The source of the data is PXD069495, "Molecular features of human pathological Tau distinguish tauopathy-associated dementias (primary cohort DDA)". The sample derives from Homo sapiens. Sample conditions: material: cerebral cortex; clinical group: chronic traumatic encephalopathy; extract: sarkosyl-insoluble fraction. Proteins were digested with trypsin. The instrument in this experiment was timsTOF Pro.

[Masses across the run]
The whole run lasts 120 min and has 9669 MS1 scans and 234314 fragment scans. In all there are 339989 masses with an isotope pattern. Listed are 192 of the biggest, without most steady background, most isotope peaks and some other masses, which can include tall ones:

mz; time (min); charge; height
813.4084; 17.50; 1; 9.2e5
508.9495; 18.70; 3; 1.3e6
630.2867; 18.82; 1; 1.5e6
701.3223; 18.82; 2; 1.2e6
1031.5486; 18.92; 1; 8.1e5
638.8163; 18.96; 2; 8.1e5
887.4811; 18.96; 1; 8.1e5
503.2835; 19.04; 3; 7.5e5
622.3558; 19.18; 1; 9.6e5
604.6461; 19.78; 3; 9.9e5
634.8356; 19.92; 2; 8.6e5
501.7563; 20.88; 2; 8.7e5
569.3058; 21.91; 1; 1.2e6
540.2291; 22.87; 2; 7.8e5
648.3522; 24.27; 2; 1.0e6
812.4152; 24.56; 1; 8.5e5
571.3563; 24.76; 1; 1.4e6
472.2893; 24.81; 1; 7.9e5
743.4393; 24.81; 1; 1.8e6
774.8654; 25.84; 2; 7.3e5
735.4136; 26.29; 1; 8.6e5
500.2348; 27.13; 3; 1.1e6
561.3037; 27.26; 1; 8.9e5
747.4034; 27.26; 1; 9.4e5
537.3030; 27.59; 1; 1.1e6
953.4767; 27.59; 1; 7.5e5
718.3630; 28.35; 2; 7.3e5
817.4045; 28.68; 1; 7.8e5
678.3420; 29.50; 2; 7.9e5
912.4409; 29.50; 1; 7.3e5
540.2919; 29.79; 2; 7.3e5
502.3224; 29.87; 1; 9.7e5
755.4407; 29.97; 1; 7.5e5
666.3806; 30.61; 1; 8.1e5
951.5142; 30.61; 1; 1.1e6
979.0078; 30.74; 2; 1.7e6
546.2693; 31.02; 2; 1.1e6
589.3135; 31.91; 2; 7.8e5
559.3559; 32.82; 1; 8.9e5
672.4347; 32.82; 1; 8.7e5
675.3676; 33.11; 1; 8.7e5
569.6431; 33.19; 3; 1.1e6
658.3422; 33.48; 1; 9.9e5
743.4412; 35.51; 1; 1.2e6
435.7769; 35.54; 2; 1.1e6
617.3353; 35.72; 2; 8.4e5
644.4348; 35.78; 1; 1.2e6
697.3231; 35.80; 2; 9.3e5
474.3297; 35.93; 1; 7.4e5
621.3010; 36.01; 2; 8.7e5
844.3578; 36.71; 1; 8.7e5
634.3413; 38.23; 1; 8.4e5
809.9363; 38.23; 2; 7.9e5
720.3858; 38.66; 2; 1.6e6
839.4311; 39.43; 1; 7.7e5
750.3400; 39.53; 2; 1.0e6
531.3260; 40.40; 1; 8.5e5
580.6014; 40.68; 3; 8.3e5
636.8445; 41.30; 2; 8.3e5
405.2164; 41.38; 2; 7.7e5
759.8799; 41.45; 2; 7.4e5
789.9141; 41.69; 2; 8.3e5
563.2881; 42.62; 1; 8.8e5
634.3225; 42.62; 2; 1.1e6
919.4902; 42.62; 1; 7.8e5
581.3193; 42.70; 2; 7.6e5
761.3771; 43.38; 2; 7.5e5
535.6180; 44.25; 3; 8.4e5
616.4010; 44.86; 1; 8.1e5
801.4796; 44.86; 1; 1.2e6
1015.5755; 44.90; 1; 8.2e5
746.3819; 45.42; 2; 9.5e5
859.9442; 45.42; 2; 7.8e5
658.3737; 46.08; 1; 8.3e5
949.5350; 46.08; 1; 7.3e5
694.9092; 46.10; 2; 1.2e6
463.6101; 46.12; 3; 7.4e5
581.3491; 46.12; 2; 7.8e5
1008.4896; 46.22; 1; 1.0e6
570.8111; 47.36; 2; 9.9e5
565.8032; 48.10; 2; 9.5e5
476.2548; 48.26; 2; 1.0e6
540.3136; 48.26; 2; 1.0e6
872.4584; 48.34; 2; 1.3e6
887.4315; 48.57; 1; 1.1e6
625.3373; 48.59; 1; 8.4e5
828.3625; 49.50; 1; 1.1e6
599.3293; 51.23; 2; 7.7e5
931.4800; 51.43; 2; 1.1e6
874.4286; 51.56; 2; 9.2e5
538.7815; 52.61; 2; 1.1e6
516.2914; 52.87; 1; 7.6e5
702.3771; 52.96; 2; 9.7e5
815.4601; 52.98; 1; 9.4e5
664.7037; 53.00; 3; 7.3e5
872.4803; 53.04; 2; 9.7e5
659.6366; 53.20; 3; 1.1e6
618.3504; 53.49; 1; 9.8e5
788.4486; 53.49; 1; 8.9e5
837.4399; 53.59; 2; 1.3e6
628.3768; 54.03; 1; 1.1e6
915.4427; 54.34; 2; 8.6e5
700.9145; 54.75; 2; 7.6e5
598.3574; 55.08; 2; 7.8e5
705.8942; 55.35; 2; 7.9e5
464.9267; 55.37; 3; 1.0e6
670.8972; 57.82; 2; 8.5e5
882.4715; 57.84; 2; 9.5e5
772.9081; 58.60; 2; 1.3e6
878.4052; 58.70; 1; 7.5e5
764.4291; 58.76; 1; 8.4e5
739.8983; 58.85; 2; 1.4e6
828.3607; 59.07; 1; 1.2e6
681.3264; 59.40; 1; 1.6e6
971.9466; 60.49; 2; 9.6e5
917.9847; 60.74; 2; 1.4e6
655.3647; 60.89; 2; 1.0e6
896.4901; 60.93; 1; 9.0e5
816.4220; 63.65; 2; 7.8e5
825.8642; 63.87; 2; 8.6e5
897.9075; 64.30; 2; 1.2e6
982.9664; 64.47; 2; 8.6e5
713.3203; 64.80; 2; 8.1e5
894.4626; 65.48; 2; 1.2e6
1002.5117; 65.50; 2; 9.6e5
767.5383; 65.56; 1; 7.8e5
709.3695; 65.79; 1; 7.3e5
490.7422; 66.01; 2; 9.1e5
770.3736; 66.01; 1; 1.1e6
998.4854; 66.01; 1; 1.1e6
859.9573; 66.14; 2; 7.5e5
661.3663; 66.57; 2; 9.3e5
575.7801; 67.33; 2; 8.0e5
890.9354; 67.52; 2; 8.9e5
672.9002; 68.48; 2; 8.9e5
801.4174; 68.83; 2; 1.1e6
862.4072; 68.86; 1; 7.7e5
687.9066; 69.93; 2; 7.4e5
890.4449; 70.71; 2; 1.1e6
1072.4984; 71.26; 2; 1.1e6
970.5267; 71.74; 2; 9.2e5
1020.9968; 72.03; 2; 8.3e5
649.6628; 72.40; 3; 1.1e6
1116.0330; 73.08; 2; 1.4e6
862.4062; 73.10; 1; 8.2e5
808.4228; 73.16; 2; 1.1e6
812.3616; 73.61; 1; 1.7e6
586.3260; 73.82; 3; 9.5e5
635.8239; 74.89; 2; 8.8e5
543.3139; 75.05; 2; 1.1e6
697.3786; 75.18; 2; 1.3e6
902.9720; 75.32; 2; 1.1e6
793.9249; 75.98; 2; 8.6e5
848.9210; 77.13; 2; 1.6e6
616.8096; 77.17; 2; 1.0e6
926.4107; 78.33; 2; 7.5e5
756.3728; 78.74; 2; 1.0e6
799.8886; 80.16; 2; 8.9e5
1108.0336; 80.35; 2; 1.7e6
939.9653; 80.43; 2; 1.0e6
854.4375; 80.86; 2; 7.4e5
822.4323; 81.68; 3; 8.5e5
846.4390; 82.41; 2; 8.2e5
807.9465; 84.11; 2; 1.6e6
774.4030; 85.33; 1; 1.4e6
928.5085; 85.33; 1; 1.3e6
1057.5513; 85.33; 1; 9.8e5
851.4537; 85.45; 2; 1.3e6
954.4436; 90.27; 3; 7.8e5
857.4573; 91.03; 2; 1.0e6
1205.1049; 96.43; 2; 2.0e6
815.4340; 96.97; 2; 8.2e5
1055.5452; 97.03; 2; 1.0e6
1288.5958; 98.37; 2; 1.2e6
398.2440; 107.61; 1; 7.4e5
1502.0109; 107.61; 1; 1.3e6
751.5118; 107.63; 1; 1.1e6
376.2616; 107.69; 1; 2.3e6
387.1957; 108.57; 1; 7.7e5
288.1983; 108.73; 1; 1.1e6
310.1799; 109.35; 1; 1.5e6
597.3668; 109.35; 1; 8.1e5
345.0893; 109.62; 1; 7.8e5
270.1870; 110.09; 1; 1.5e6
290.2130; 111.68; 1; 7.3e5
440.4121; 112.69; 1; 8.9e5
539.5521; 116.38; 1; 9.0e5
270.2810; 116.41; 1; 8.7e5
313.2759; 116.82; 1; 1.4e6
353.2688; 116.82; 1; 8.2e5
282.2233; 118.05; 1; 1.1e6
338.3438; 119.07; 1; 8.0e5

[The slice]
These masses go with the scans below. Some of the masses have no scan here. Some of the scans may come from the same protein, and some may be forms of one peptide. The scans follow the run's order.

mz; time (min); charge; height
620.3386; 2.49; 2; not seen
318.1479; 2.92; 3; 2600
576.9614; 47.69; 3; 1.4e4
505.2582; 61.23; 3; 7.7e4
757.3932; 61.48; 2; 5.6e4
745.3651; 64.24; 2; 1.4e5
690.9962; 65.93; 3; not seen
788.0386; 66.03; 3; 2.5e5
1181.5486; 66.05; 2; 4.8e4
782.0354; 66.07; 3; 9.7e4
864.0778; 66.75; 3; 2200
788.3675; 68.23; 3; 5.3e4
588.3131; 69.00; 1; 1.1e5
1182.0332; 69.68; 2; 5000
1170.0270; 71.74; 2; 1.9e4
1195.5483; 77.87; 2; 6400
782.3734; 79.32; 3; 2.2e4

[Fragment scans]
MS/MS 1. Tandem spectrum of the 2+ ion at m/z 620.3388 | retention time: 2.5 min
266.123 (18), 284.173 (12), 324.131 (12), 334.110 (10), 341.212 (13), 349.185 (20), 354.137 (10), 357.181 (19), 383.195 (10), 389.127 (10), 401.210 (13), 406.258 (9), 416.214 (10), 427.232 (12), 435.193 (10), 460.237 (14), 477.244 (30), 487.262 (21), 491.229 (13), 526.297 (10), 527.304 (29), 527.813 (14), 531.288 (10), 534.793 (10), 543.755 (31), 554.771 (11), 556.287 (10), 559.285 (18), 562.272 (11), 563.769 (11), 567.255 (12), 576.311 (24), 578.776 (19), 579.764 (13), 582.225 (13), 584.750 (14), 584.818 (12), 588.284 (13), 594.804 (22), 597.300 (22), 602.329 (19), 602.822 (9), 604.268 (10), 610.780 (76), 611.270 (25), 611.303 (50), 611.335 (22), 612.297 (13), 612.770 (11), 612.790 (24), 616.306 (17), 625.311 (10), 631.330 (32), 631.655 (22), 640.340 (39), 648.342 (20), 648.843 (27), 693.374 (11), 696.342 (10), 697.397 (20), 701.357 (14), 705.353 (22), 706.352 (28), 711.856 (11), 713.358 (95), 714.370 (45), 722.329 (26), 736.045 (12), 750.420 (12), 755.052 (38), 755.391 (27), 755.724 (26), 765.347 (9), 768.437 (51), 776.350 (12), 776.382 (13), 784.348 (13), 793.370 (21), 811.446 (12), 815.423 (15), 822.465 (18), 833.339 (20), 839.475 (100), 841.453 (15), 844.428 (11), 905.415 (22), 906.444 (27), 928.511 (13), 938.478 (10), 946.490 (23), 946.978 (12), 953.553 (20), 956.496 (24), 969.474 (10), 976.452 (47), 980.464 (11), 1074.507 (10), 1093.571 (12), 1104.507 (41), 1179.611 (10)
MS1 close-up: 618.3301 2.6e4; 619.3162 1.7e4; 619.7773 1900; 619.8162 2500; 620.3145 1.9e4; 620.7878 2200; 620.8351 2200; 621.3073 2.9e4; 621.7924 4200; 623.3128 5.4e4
Ion assignments: 284.173 [y2], 526.297 [y4], 640.340 [y5], 768.437 [y6], 839.475 [y7], 527.304 [y9(2+)], 584.818 [y10(2+)], 401.210 [b4], 714.370 [b7], 956.496 [b9], 1093.571 [b10], 750.420 [y6-18], 576.311 [y10-17(2+)], 383.195 [b4-18], 349.185 [b7-17(2+)], 938.478 [b9-18], 928.511 [a9], 611.335 [parent-18(2+)]
ID: ADTIAKNELHK (confidence 0.99)

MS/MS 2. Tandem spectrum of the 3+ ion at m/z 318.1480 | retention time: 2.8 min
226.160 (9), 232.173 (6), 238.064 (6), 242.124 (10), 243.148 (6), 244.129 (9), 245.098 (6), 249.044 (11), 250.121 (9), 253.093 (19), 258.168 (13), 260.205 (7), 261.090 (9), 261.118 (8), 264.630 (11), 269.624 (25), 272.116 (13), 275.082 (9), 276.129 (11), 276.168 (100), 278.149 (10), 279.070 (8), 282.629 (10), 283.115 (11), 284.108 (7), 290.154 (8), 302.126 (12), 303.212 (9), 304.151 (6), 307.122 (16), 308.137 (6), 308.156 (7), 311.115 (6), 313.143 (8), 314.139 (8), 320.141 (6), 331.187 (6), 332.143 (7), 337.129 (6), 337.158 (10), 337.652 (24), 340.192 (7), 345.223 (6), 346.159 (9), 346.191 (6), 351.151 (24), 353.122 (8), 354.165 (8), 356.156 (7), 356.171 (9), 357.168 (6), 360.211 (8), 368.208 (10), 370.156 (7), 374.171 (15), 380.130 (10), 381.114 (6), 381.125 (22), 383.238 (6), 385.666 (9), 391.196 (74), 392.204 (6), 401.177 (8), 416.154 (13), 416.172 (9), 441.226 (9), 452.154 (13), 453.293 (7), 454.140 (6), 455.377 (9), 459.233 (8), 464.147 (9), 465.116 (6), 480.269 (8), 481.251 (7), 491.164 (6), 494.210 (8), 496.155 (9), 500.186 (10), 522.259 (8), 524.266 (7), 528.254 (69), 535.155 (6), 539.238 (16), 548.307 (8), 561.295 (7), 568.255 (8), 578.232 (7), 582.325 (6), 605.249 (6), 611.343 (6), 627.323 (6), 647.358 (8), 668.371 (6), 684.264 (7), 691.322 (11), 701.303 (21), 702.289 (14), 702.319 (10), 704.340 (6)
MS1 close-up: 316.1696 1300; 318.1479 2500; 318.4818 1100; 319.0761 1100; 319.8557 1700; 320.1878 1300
Ion assignments: 276.168 [y2], 391.196 [y3], 528.254 [y4], 264.630 [y4(2+)], 691.322 [y5], 346.159 [y5(2+)], 374.171 [y3-17], 337.158 [y5-18(2+)], 337.652 [y5-17(2+)]
ID: FNYHDTR (confidence 0.90)

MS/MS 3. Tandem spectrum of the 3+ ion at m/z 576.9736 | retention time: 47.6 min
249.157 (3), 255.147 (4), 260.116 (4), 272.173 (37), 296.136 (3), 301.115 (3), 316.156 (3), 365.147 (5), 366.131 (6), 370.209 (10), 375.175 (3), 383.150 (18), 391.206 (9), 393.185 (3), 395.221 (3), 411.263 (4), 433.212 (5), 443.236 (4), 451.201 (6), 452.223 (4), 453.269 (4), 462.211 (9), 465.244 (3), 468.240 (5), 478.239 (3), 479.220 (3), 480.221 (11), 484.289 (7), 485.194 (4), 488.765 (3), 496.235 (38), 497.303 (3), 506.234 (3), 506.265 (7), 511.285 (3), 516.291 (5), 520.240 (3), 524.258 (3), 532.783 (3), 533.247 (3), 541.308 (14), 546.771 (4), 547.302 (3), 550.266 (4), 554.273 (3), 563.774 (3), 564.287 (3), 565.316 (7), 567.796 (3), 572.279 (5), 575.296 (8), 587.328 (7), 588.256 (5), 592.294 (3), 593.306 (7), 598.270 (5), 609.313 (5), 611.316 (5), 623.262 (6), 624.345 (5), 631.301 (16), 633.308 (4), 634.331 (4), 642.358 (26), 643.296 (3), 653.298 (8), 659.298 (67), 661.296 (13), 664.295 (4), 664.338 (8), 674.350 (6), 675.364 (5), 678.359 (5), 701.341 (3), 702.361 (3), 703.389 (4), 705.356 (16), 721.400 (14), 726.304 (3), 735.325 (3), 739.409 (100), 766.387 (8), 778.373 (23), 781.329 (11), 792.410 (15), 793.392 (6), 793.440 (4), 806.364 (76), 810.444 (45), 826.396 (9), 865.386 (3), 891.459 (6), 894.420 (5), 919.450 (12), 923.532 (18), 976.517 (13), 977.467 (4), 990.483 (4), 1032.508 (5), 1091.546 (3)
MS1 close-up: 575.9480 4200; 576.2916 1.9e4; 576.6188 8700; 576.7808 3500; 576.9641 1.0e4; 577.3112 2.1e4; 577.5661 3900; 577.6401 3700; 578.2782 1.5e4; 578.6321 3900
Ion assignments: 484.289 [y4], 541.308 [y5], 642.358 [y6], 739.409 [y7], 370.209 [y7(2+)], 810.444 [y8], 923.532 [y9], 383.150 [b3], 496.235 [b4], 659.298 [b5], 806.364 [b6], 919.450 [b7], 990.483 [b8], 624.345 [y6-18], 721.400 [y7-18], 453.269 [y9-18(2+)], 468.240 [a4], 631.301 [a5], 778.373 [a6], 891.459 [a7], 296.136 [internal TGH], 393.185 [internal PTGH], 451.201 [internal C[Propionamide]LY], 480.221 [internal PTGHS], 593.306 [internal PTGHSL], 598.270 [internal C[Propionamide]LYF]
ID: HAC[Propionamide]LYFIAPTGHSLK (confidence 0.99)

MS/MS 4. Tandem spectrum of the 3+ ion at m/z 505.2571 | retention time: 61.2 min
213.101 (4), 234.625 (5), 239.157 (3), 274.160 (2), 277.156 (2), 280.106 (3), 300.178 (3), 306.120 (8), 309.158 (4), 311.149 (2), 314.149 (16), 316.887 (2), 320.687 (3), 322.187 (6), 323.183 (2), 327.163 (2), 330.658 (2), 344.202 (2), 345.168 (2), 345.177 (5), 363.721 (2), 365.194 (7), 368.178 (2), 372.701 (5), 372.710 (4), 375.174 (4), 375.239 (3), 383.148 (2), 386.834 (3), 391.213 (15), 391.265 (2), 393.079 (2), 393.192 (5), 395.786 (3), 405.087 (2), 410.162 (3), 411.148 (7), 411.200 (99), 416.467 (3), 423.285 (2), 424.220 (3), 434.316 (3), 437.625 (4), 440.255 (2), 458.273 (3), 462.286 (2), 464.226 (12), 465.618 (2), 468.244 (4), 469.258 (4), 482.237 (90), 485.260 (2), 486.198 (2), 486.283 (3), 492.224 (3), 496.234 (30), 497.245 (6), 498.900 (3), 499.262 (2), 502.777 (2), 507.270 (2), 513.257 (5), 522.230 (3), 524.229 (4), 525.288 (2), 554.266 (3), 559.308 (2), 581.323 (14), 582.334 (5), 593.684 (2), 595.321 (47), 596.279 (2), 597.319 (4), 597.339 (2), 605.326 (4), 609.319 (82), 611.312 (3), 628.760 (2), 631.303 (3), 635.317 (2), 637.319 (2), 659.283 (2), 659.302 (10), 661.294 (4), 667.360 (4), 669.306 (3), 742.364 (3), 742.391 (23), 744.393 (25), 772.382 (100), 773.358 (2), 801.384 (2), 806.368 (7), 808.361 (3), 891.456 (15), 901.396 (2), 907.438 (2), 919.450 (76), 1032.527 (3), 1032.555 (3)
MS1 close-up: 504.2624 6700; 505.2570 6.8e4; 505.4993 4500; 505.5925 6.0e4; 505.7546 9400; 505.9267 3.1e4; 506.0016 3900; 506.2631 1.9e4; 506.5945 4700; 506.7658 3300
Ion assignments: 213.101 [y2], 314.149 [y3], 411.200 [y4], 482.237 [y5], 595.321 [y6], 742.391 [y7], 322.187 [b3], 496.234 [b4], 609.319 [b5], 772.382 [b6], 919.450 [b7], 1032.527 [b8], 393.192 [y4-18], 464.226 [y5-18], 581.323 [a5], 744.393 [a6], 891.456 [a7], 499.262 [parent-18(3+)], 277.156 [internal LY], 383.148 [internal HAC[Propionamide]]
ID: IHAC[Propionamide]LYFIAPTGH (confidence 0.99)

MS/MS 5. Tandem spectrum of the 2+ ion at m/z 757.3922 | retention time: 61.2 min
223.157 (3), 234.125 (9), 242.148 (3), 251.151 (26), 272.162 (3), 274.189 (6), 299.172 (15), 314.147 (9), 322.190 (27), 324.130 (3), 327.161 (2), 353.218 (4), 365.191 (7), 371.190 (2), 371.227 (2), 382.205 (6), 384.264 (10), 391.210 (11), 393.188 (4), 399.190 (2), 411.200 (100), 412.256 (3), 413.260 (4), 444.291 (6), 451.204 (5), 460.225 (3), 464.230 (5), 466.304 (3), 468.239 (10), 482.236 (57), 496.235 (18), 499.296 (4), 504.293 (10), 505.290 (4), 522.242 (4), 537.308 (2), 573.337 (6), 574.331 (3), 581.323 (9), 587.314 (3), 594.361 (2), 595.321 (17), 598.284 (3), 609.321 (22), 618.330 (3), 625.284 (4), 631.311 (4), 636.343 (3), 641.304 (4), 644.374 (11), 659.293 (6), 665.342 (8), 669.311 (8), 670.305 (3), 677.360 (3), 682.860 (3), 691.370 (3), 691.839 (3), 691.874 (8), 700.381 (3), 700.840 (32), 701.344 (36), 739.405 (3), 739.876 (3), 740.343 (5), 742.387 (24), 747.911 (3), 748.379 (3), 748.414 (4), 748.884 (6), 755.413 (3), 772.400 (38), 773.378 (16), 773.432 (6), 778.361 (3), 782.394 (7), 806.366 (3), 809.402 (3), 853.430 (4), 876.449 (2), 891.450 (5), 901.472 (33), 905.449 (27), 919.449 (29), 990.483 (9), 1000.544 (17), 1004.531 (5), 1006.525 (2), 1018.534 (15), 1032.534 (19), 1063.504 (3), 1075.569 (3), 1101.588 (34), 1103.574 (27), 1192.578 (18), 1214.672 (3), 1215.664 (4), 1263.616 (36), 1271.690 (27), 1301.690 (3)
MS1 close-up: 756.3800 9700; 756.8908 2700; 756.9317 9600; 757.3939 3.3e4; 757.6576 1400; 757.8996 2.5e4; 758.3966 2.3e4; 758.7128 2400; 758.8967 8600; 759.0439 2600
Same neutral mass as scan 4, in a different charge state and at about the same time. Shared peaks include scan 4's b5, b7, b8, y3, y4, y5, y6 and y7.
Ion assignments: 314.147 [y3], 411.200 [y4], 482.236 [y5], 595.321 [y6], 742.387 [y7], 905.449 [y8], 1018.534 [y9], 1192.578 [y10], 1263.616 [y11], 700.840 [y12(2+)], 251.151 [b2], 322.190 [b3], 496.235 [b4], 609.321 [b5], 919.449 [b7], 460.225 [b7(2+)], 1032.534 [b8], 1103.574 [b9], 1301.690 [b11], 393.188 [y4-18], 464.230 [y5-18], 691.839 [y12-18(2+)], 223.157 [a2], 468.239 [a4], 581.323 [a5], 891.450 [a7], 748.379 [parent-18(2+)], 748.884 [parent-17(2+)], 451.204 [internal C[Propionamide]LY], 522.242 [internal AC[Propionamide]LY], 537.308 [internal LYFI], 701.344 [y12(2+)+i]
ID: IHAC[Propionamide]LYFIAPTGH (confidence 0.99)

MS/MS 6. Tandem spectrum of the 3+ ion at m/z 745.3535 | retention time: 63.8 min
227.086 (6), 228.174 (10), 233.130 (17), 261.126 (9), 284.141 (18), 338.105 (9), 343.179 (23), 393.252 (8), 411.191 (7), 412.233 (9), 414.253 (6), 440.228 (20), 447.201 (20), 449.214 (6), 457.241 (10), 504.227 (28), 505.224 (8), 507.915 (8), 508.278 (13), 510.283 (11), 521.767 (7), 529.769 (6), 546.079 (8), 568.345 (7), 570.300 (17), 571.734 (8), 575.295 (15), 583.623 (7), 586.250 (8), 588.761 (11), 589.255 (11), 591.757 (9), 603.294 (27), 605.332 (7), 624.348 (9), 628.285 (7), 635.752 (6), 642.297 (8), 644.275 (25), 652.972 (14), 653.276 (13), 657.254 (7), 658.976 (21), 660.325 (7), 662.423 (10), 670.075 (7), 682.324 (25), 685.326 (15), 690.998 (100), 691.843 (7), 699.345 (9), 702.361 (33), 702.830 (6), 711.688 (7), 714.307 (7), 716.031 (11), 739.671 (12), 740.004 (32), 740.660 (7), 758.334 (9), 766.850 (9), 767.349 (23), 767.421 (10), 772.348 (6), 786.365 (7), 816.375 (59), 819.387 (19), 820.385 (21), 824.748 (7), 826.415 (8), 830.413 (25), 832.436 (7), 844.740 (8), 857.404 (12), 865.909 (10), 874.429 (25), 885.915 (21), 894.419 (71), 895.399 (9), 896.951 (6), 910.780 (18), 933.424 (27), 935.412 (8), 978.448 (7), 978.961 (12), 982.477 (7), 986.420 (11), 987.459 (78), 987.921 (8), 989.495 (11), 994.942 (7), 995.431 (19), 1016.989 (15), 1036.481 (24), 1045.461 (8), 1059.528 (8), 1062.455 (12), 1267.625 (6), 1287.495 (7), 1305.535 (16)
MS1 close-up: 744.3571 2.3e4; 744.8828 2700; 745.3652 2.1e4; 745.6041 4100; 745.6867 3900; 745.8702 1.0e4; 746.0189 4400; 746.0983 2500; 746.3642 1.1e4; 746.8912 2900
Ion assignments: 393.252 [y3], 508.278 [y4], 682.324 [y5], 819.387 [y6], 933.424 [y7], 1062.455 [y8], 588.761 [y9(2+)], 1305.535 [y10], 653.276 [y10(2+)], 766.850 [y12(2+)], 816.375 [y13(2+)], 865.909 [y14(2+)], 894.419 [y15(2+)], 987.459 [y16(2+)], 690.998 [y17(3+)], 261.126 [b2], 447.201 [b3], 504.227 [b4], 603.294 [b5], 702.361 [b6], 830.413 [b7], 994.942 [b16(2+)], 1045.461 [y8-17], 644.275 [y10-18(2+)], 758.334 [y12-17(2+)], 857.404 [y14-17(2+)], 885.915 [y15-17(2+)], 978.448 [y16-18(2+)], 978.961 [y16-17(2+)], 986.420 [b16-17(2+)], 233.130 [a2], 575.295 [a5], 739.671 [parent-17(3+)], 284.141 [internal PW], 343.179 [internal WGV], 440.228 [internal PWGV], 740.004 [parent-17(3+)+i]
ID: YPWGVVQVENENHC[Propionamide]DFVK (confidence 0.99)

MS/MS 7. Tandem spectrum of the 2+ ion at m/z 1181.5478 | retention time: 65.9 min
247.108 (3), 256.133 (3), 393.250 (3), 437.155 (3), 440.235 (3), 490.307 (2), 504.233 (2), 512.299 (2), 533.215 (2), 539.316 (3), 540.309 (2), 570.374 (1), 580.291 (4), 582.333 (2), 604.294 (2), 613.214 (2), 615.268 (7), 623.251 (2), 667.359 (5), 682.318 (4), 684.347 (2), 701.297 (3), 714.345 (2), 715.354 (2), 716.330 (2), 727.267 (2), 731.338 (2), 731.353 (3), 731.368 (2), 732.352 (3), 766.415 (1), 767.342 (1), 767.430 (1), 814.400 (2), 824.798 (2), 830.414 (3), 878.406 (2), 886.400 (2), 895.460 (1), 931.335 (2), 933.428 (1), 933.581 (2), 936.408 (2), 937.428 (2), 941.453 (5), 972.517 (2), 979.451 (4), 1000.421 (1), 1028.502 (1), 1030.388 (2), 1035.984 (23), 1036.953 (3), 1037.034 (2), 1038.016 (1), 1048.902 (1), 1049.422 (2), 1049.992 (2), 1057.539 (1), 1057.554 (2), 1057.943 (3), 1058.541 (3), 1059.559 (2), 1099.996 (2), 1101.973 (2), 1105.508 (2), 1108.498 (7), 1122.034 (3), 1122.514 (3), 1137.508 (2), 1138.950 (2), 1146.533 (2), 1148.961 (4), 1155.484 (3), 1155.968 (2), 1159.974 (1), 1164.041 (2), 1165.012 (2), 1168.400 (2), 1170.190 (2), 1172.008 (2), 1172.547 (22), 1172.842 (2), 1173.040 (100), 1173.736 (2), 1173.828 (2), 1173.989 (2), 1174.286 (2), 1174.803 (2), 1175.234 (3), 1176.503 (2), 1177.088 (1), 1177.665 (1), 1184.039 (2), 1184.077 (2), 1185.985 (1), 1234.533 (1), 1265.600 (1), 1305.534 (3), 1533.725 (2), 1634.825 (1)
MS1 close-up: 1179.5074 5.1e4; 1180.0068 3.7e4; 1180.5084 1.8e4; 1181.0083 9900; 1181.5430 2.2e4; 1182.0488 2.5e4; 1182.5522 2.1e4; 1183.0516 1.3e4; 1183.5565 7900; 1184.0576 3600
Compared with scan 6, this peptide measures about 128.04 Da heavier. Shared peaks include scan 6's y3, y5, y7 and y10. Shifted by that mass: that scan's b5 to 731.353 (b6 here), b6 to 830.414 (b7 here).
Ion assignments: 393.250 [y3], 682.318 [y5], 933.428 [y7], 1176.503 [y9], 1305.534 [y10], 1035.984 [y17(2+)], 731.353 [b6], 830.414 [b7], 1057.539 [b9], 1108.498 [b18(2+)], 615.268 [b5-17], 941.453 [b8-17], 1099.996 [b18-17(2+)], 1172.547 [parent-18(2+)], 1173.040 [parent-17(2+)]
ID: QYPWGVVQVENENHC[Propionamide]DFVK (confidence 0.99)

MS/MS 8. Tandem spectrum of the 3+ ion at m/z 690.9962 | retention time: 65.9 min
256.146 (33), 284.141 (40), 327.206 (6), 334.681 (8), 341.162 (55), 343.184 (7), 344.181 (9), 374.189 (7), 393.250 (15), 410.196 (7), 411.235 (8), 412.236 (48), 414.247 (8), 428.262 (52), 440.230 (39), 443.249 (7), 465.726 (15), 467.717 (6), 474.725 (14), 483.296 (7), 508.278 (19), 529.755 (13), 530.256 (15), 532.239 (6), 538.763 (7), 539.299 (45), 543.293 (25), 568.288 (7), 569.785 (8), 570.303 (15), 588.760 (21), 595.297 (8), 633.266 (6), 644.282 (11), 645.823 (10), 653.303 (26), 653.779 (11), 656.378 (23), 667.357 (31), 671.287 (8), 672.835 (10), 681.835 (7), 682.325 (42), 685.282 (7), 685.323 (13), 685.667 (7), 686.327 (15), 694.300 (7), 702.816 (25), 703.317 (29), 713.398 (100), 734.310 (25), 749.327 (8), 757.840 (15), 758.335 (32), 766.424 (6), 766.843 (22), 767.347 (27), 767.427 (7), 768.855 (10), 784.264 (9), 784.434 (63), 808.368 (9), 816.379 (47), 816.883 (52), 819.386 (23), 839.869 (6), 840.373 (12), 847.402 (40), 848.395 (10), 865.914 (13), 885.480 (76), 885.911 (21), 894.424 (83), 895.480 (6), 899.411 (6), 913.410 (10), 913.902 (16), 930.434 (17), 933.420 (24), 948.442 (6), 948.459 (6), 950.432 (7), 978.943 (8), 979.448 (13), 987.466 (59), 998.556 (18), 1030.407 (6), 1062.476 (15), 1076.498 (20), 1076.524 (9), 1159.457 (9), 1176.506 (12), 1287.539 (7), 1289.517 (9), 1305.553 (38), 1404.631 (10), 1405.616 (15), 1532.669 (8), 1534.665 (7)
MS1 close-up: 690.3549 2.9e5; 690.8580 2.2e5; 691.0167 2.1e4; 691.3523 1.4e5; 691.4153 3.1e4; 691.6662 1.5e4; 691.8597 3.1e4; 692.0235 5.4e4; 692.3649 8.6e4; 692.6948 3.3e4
Against scan 6, this peptide measures about 163.07 Da lighter. Shared peaks include scan 6's y8, y9(2+), y10, y12(2+), y13(2+), y14(2+), y15(2+) and y16(2+). Shifted by that mass, divided by the ion's charge: that scan's b4 to 341.162 (b3 here), b5 to 440.230 (b4 here), b6 to 539.299 (b5 here), b7 to 667.357 (b6 here), b16(2+) to 913.410 (b15(2+) here).
Ion assignments: 393.250 [y3], 508.278 [y4], 682.325 [y5], 819.386 [y6], 410.196 [y6(2+)], 933.420 [y7], 1062.476 [y8], 1176.506 [y9], 588.760 [y9(2+)], 1305.553 [y10], 1404.631 [y11], 702.816 [y11(2+)], 1532.669 [y12], 766.843 [y12(2+)], 816.379 [y13(2+)], 865.914 [y14(2+)], 894.424 [y15(2+)], 987.466 [y16(2+)], 284.141 [b2], 341.162 [b3], 440.230 [b4], 539.299 [b5], 667.357 [b6], 766.424 [b7], 895.480 [b8], 839.869 [b14(2+)], 913.410 [b15(2+)], 1287.539 [y10-18], 644.282 [y10-18(2+)], 694.300 [y11-17(2+)], 757.840 [y12-18(2+)], 758.335 [y12-17(2+)], 885.911 [y15-17(2+)], 978.943 [y16-17(2+)], 686.327 [b12-18(2+)], 256.146 [a2], 412.236 [a4], 685.323 [parent-17(3+)], 327.206 [internal VVQ], 703.317 [y11(2+)+i], 767.347 [y12(2+)+i], 816.883 [y13(2+)+i], 979.448 [y16-17(2+)+i]
ID: PWGVVQVENENHC[Propionamide]DFVK (confidence 0.99)

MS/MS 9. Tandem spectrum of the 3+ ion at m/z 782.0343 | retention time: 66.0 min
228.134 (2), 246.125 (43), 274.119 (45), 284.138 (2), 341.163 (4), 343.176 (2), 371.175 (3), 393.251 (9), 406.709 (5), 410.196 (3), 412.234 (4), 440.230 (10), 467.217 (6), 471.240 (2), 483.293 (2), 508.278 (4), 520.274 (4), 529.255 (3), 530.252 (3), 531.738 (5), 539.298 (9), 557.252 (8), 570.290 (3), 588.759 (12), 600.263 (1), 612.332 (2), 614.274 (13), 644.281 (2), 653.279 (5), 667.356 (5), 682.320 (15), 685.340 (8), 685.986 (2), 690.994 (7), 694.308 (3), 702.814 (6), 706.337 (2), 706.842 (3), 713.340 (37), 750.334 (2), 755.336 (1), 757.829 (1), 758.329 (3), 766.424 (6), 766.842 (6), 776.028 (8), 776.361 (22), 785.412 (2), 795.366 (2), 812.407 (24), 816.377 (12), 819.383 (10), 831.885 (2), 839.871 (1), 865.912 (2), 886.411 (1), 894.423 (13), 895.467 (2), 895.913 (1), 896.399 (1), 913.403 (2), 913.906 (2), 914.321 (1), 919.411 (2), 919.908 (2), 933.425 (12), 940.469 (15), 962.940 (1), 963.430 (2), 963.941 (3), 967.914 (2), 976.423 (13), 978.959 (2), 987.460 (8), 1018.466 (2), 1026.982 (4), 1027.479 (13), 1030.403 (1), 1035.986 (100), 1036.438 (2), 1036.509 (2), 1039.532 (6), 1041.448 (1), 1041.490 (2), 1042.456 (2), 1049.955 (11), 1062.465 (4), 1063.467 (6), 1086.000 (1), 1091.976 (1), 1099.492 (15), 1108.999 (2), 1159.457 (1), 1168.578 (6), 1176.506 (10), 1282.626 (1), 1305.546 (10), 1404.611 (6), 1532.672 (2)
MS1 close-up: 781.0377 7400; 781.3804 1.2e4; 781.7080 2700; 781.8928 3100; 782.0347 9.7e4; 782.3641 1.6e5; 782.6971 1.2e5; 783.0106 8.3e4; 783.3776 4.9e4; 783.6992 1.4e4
Ion assignments: none made
ID: no reliable match

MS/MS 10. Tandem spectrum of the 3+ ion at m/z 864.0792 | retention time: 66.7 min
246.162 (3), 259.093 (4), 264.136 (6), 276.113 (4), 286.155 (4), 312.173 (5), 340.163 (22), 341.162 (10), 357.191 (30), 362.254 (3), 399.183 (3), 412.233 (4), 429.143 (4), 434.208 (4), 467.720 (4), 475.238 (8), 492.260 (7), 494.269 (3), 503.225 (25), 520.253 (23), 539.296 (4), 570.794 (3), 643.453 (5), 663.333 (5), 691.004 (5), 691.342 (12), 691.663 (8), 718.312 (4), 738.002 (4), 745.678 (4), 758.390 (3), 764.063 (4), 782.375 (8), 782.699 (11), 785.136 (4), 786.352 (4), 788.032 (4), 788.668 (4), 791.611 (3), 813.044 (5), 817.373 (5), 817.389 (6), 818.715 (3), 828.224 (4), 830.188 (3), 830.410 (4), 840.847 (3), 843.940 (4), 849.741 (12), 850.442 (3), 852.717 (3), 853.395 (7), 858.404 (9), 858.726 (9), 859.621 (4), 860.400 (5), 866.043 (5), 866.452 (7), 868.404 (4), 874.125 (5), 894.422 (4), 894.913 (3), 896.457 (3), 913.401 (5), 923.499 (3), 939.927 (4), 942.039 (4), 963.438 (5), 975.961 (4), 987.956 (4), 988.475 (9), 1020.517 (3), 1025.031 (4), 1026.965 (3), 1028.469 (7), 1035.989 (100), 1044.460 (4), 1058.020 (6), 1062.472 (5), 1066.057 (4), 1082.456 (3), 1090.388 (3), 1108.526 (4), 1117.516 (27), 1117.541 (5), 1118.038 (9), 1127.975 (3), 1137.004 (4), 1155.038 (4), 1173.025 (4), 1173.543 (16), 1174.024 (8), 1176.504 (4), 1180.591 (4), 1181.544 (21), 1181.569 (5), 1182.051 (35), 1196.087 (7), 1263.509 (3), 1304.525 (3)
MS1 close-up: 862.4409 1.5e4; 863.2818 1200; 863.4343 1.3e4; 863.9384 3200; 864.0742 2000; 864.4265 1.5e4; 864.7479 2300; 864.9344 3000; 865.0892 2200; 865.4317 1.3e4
Against scan 6, this peptide measures about 356.18 Da heavier. The peaks in common include that scan's y8 and y15(2+). Moved by the same mass, divided by the ion's charge: that scan's b4 to 860.400 (b7 here), b16(2+) to 1173.025 (b19(2+) here).
Ion assignments: 1062.472 [y8], 1176.504 [y9], 894.422 [y15(2+)], 1035.989 [y17(2+)], 1117.516 [y18(2+)], 1181.544 [y19(2+)], 788.032 [y19(3+)], 357.191 [b3], 520.253 [b4], 860.400 [b7], 1173.025 [b19(2+)], 1044.460 [y8-18], 1026.965 [y17-18(2+)], 1108.526 [y18-18(2+)], 340.163 [b3-17], 503.225 [b4-17], 786.352 [b6-17], 492.260 [a4], 858.404 [parent-17(3+)], 341.162 [internal PWG], 539.296 [internal PWGVV], 1182.051 [y19(2+)+i]
ID: AR[Deamidated]QYPWGVVQVENENHC[Propionamide]DFVK (confidence 0.85)

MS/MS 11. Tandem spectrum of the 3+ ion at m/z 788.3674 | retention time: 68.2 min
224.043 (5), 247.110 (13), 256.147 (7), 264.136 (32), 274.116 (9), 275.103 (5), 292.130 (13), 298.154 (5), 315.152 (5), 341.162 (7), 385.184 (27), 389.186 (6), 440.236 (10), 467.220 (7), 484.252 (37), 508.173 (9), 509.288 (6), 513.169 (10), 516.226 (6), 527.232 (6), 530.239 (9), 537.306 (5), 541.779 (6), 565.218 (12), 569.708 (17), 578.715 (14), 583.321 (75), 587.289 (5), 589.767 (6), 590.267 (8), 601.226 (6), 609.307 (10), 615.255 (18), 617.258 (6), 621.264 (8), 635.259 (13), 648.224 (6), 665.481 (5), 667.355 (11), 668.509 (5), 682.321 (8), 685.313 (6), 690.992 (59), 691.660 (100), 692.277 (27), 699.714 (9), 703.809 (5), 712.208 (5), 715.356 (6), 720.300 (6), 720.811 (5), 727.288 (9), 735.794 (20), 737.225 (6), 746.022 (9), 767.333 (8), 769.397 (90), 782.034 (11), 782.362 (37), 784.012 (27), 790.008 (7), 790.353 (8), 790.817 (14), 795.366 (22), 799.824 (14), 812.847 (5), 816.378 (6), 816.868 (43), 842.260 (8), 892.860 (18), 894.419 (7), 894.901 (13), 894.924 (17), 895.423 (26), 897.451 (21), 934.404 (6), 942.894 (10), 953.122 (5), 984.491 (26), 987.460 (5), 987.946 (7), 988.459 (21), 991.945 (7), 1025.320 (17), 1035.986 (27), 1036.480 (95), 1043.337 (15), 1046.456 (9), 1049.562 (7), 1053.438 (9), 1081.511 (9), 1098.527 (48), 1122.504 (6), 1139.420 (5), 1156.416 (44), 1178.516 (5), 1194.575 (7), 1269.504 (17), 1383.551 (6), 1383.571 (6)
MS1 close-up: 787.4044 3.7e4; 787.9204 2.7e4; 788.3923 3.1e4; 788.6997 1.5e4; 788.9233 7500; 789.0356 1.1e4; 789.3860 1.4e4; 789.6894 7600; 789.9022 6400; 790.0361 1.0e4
Ion assignments: 682.321 [y5], 934.404 [y7], 767.333 [y12(2+)], 816.868 [y13(2+)], 894.924 [y15(2+)], 987.946 [y16(2+)], 1036.480 [y17(2+)], 292.130 [b2], 389.186 [b3], 274.116 [b2-18], 275.103 [b2-17], 615.255 [b5-17], 264.136 [a2], 782.362 [parent-18(3+)], 895.423 [y15(2+)+i]
ID: QYPWGVVQVENEN[Deamidated]HC[Propionamide]DFVK (confidence 0.45); alternatively QYPWGVVQVEN[Deamidated]ENHC[Propionamide]DFVK (confidence 0.10)
The fragments leave the site open.

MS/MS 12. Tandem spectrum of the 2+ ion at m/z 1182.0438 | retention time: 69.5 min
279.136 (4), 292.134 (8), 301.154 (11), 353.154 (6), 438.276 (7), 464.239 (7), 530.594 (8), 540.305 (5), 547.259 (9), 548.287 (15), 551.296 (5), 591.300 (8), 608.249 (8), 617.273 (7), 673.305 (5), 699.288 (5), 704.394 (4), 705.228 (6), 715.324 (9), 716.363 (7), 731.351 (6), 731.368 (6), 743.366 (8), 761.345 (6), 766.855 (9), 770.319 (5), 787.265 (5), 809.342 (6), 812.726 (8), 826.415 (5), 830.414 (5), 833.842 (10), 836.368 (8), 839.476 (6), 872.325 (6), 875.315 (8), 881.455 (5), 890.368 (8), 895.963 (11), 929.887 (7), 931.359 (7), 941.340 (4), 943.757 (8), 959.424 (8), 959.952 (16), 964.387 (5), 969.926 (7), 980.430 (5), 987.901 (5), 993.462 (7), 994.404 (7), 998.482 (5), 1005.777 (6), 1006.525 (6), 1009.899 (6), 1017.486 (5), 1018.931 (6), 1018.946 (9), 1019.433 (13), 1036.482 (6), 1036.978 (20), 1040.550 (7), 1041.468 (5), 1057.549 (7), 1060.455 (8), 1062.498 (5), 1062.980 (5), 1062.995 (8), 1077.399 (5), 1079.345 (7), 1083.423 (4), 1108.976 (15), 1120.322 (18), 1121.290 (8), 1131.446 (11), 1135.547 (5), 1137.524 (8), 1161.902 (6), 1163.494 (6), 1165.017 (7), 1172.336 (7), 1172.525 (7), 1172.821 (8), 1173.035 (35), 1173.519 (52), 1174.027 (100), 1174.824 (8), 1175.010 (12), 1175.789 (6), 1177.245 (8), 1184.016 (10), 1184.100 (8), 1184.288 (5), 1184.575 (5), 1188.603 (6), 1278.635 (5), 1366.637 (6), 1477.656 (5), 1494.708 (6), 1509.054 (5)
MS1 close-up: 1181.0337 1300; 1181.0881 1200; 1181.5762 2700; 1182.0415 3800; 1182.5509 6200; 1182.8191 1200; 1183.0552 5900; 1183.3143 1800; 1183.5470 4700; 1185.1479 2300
Ion assignments: none made
ID: none found

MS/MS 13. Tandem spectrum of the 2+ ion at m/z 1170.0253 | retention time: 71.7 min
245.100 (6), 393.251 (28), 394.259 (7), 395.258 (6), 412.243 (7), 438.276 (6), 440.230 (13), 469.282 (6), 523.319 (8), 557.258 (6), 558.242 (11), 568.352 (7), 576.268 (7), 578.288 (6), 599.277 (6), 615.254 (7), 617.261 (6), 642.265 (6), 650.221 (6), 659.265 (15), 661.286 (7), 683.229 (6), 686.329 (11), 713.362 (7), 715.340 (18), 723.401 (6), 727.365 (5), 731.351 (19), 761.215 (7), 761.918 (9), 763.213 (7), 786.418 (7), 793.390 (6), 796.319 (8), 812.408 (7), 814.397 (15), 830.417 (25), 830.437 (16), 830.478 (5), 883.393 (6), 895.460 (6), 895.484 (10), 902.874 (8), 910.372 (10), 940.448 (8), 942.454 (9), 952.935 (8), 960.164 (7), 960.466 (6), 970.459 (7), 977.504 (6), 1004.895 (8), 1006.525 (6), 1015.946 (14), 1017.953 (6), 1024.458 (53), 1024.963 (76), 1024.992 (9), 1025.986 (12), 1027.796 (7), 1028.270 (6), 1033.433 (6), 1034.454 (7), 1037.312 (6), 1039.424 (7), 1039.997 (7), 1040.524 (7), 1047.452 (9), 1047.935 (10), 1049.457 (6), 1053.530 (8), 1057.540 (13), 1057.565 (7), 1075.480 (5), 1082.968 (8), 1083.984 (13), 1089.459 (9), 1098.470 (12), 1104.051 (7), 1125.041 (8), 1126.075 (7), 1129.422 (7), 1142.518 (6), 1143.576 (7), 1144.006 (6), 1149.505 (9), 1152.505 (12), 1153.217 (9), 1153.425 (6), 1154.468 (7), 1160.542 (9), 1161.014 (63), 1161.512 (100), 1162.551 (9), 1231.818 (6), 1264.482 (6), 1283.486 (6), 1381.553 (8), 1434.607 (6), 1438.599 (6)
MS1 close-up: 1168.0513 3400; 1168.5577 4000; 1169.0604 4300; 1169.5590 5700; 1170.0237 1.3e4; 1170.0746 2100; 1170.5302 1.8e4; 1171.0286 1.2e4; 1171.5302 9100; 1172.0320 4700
Against scan 7, the neutral mass is about 23.05 Da lighter. Recurring here: that scan's b6, b7, b9 and y3. Shifted by that mass, divided by the ion's charge: scan 7's y5 to 659.265, y7 to 910.372, y17(2+) to 1024.458.
Ion assignments: 393.251 [y3], 659.265 [y5], 796.319 [y6], 910.372 [y7], 1039.424 [y8], 1381.553 [y11], 1024.458 [y17(2+)], 731.351 [b6], 830.417 [b7], 1057.540 [b9], 1047.452 [b17(2+)], 1264.482 [y10-18], 1015.946 [y17-17(2+)], 557.258 [b4-18], 558.242 [b4-17], 615.254 [b5-17], 812.408 [b7-18], 1040.524 [b9-17], 1161.014 [parent-18(2+)], 1161.512 [parent-17(2+)], 440.230 [internal PWGV], 1024.963 [y17(2+)+i]
ID: QYPWGVVQVENENHC[Trioxidation]DFVK (confidence 0.85)

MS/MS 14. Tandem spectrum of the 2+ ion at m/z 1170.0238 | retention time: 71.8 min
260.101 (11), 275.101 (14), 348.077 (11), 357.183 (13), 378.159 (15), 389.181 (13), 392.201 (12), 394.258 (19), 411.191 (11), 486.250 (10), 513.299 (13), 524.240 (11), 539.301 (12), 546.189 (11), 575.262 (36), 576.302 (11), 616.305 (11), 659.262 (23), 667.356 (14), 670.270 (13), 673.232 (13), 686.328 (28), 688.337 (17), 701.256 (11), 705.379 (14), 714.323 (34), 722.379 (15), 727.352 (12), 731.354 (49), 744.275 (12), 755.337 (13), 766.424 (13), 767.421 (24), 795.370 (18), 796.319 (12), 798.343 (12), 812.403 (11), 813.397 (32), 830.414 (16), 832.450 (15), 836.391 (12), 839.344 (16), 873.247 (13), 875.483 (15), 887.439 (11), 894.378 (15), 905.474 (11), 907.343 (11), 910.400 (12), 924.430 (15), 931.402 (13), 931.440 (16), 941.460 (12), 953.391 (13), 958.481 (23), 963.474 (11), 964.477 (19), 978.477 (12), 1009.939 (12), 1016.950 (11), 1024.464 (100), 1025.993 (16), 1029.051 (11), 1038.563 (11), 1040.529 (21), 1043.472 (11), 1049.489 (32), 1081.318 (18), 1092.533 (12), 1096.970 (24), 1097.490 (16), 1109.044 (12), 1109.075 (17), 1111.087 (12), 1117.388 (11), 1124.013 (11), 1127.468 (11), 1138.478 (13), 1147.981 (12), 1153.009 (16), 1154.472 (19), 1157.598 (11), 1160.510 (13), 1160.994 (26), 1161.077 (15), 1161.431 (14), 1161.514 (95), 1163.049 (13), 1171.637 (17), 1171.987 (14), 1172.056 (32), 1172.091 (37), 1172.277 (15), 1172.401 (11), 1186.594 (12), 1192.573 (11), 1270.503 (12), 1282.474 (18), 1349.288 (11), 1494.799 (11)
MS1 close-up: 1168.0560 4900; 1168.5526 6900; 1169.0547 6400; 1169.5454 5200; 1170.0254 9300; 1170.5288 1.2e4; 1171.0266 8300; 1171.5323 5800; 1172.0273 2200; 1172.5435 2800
The same neutral mass and time as scan 13, whose b6, b7, y5, y6 and y17(2+) are here too. So it is probably the same peptide, although on its own this scan gives no match.
Ion assignments: none made
ID: unknown

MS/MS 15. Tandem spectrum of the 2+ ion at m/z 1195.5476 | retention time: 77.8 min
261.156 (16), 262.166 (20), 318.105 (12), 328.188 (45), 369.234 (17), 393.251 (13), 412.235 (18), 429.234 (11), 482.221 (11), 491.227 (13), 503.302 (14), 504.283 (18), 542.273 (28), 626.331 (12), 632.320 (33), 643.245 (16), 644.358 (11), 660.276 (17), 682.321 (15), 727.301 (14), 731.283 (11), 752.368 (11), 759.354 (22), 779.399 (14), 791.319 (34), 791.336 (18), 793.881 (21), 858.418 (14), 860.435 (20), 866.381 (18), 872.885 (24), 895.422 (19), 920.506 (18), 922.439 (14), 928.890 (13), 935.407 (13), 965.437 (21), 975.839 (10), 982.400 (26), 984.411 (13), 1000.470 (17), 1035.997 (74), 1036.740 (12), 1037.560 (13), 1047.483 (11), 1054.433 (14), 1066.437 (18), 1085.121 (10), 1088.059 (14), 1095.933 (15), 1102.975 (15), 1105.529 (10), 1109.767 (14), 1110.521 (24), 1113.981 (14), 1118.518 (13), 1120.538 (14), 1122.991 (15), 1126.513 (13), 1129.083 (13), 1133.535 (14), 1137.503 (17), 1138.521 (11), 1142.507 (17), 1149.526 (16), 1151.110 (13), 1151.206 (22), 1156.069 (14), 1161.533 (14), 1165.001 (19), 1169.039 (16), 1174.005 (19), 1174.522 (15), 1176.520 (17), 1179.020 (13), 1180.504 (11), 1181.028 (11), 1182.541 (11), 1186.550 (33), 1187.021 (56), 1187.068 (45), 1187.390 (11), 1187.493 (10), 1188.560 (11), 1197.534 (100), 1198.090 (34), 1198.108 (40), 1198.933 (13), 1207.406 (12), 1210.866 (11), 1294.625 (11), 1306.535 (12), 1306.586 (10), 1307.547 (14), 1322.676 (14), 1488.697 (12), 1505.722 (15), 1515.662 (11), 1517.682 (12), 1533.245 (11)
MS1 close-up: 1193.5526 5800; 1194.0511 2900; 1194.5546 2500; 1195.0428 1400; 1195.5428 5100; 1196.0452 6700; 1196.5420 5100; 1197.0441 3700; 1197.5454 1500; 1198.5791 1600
Ion assignments: 393.251 [y3], 682.321 [y5], 1176.520 [y9], 1035.997 [y17(2+)], 660.276 [b5], 759.354 [b6], 858.418 [b7], 1515.662 [y12-17], 643.245 [b5-17], 1197.534 [b10-17], 1113.981 [b18-17(2+)], 1186.550 [parent-18(2+)], 1187.021 [parent-17(2+)]
ID: [Formyl]-QYPWGVVQVENENHC[Propionamide]DFVK (confidence 0.40)

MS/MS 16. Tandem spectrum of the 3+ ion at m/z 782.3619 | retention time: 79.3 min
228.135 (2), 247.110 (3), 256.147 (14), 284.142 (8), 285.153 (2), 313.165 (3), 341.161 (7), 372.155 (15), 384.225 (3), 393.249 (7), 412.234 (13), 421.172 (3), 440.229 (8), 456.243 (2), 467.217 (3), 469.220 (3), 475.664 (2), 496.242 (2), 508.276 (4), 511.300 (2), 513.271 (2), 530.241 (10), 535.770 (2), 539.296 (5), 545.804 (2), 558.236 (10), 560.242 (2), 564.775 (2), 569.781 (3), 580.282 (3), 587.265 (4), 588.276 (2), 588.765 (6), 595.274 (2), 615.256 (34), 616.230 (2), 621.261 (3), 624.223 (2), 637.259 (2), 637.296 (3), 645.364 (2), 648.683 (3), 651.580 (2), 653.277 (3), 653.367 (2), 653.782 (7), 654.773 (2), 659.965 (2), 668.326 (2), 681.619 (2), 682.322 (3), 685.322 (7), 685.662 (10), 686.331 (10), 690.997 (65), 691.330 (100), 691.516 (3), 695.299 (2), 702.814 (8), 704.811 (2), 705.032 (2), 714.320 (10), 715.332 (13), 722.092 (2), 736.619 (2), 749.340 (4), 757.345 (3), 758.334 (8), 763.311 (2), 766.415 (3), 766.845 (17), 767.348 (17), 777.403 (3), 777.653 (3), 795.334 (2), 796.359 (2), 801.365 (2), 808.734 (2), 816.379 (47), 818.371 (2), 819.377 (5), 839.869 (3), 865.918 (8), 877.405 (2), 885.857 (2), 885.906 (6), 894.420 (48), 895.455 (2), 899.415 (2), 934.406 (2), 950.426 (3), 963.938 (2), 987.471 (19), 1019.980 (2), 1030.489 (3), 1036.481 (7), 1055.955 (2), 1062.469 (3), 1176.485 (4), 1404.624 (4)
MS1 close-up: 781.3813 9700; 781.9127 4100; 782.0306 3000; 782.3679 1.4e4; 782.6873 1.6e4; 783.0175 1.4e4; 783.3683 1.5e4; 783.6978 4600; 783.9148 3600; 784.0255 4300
Compared with scan 7, the neutral mass is about 17.02 Da lighter. The peaks in common include that scan's y3 and y5. Moved by the same mass: that scan's b6 to 714.320.
Ion assignments: 393.249 [y3], 508.276 [y4], 682.322 [y5], 819.377 [y6], 467.217 [y7(2+)], 1062.469 [y8], 588.765 [y9(2+)], 653.277 [y10(2+)], 1404.624 [y11], 702.814 [y11(2+)], 766.845 [y12(2+)], 816.379 [y13(2+)], 865.918 [y14(2+)], 894.420 [y15(2+)], 987.471 [y16(2+)], 690.997 [y17(3+)], 372.155 [b3], 558.236 [b4], 615.256 [b5], 714.320 [b6], 801.365 [y6-18], 758.334 [y12-17(2+)], 885.906 [y15-17(2+)], 796.359 [b7-17], 247.110 [a2], 530.241 [a4], 587.265 [a5], 686.331 [a6], 341.161 [internal PWG], 384.225 [internal GVVQ], 440.229 [internal PWGV], 456.243 [internal VQVE], 539.296 [internal PWGVV], 691.330 [y17(3+)+i], 767.348 [y12(2+)+i]
ID: [Gln->pyro-Glu]-QYPWGVVQVENENHC[Propionamide]DFVK (confidence 0.99)

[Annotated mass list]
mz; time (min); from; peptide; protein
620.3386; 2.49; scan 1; ADTIAKNELHK; SEPTIN11
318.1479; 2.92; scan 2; FNYHDTR; SEPTIN11
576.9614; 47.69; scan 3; HAC[Propionamide]LYFIAPTGHSLK; SEPTIN11
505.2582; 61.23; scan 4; IHAC[Propionamide]LYFIAPTGH; SEPTIN11
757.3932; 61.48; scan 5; IHAC[Propionamide]LYFIAPTGH; SEPTIN11
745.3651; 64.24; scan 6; YPWGVVQVENENHC[Propionamide]DFVK; SEPTIN11 (or a close relative)
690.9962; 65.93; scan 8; PWGVVQVENENHC[Propionamide]DFVK; SEPTIN11 (or a close relative)
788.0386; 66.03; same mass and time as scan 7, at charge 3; QYPWGVVQVENENHC[Propionamide]DFVK; SEPTIN11 (or a close relative)
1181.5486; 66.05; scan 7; QYPWGVVQVENENHC[Propionamide]DFVK; SEPTIN11 (or a close relative)
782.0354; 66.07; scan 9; unlabelled; -
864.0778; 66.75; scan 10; AR[Deamidated]QYPWGVVQVENENHC[Propionamide]DFVK; SEPTIN11 (or a close relative)
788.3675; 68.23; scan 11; QYPWGVVQVENEN[Deamidated]HC[Propionamide]DFVK (only a guess); SEPTIN11 (or a close relative), if the peptide is right
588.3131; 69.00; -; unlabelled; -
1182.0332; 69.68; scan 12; unlabelled; -
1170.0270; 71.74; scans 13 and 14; QYPWGVVQVENENHC[Trioxidation]DFVK; SEPTIN11 (or a close relative)
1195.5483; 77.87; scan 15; [Formyl]-QYPWGVVQVENENHC[Propionamide]DFVK (only a guess); SEPTIN11 (or a close relative), if the peptide is right
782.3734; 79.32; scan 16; [Gln->pyro-Glu]-QYPWGVVQVENENHC[Propionamide]DFVK; SEPTIN11 (or a close relative)

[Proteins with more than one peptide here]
- Scans 1, 2, 3, 4, 5, 6, 7, 8, 10, 13 and 16: 8 peptides of Septin-11 (SEPTIN11, Q9NVA2). These scans cover residues 140-162, 185-195 and 252-272 of its 429 residues. 4 of the peptides could also come from a close relative. Scans 11 and 15 may belong here too.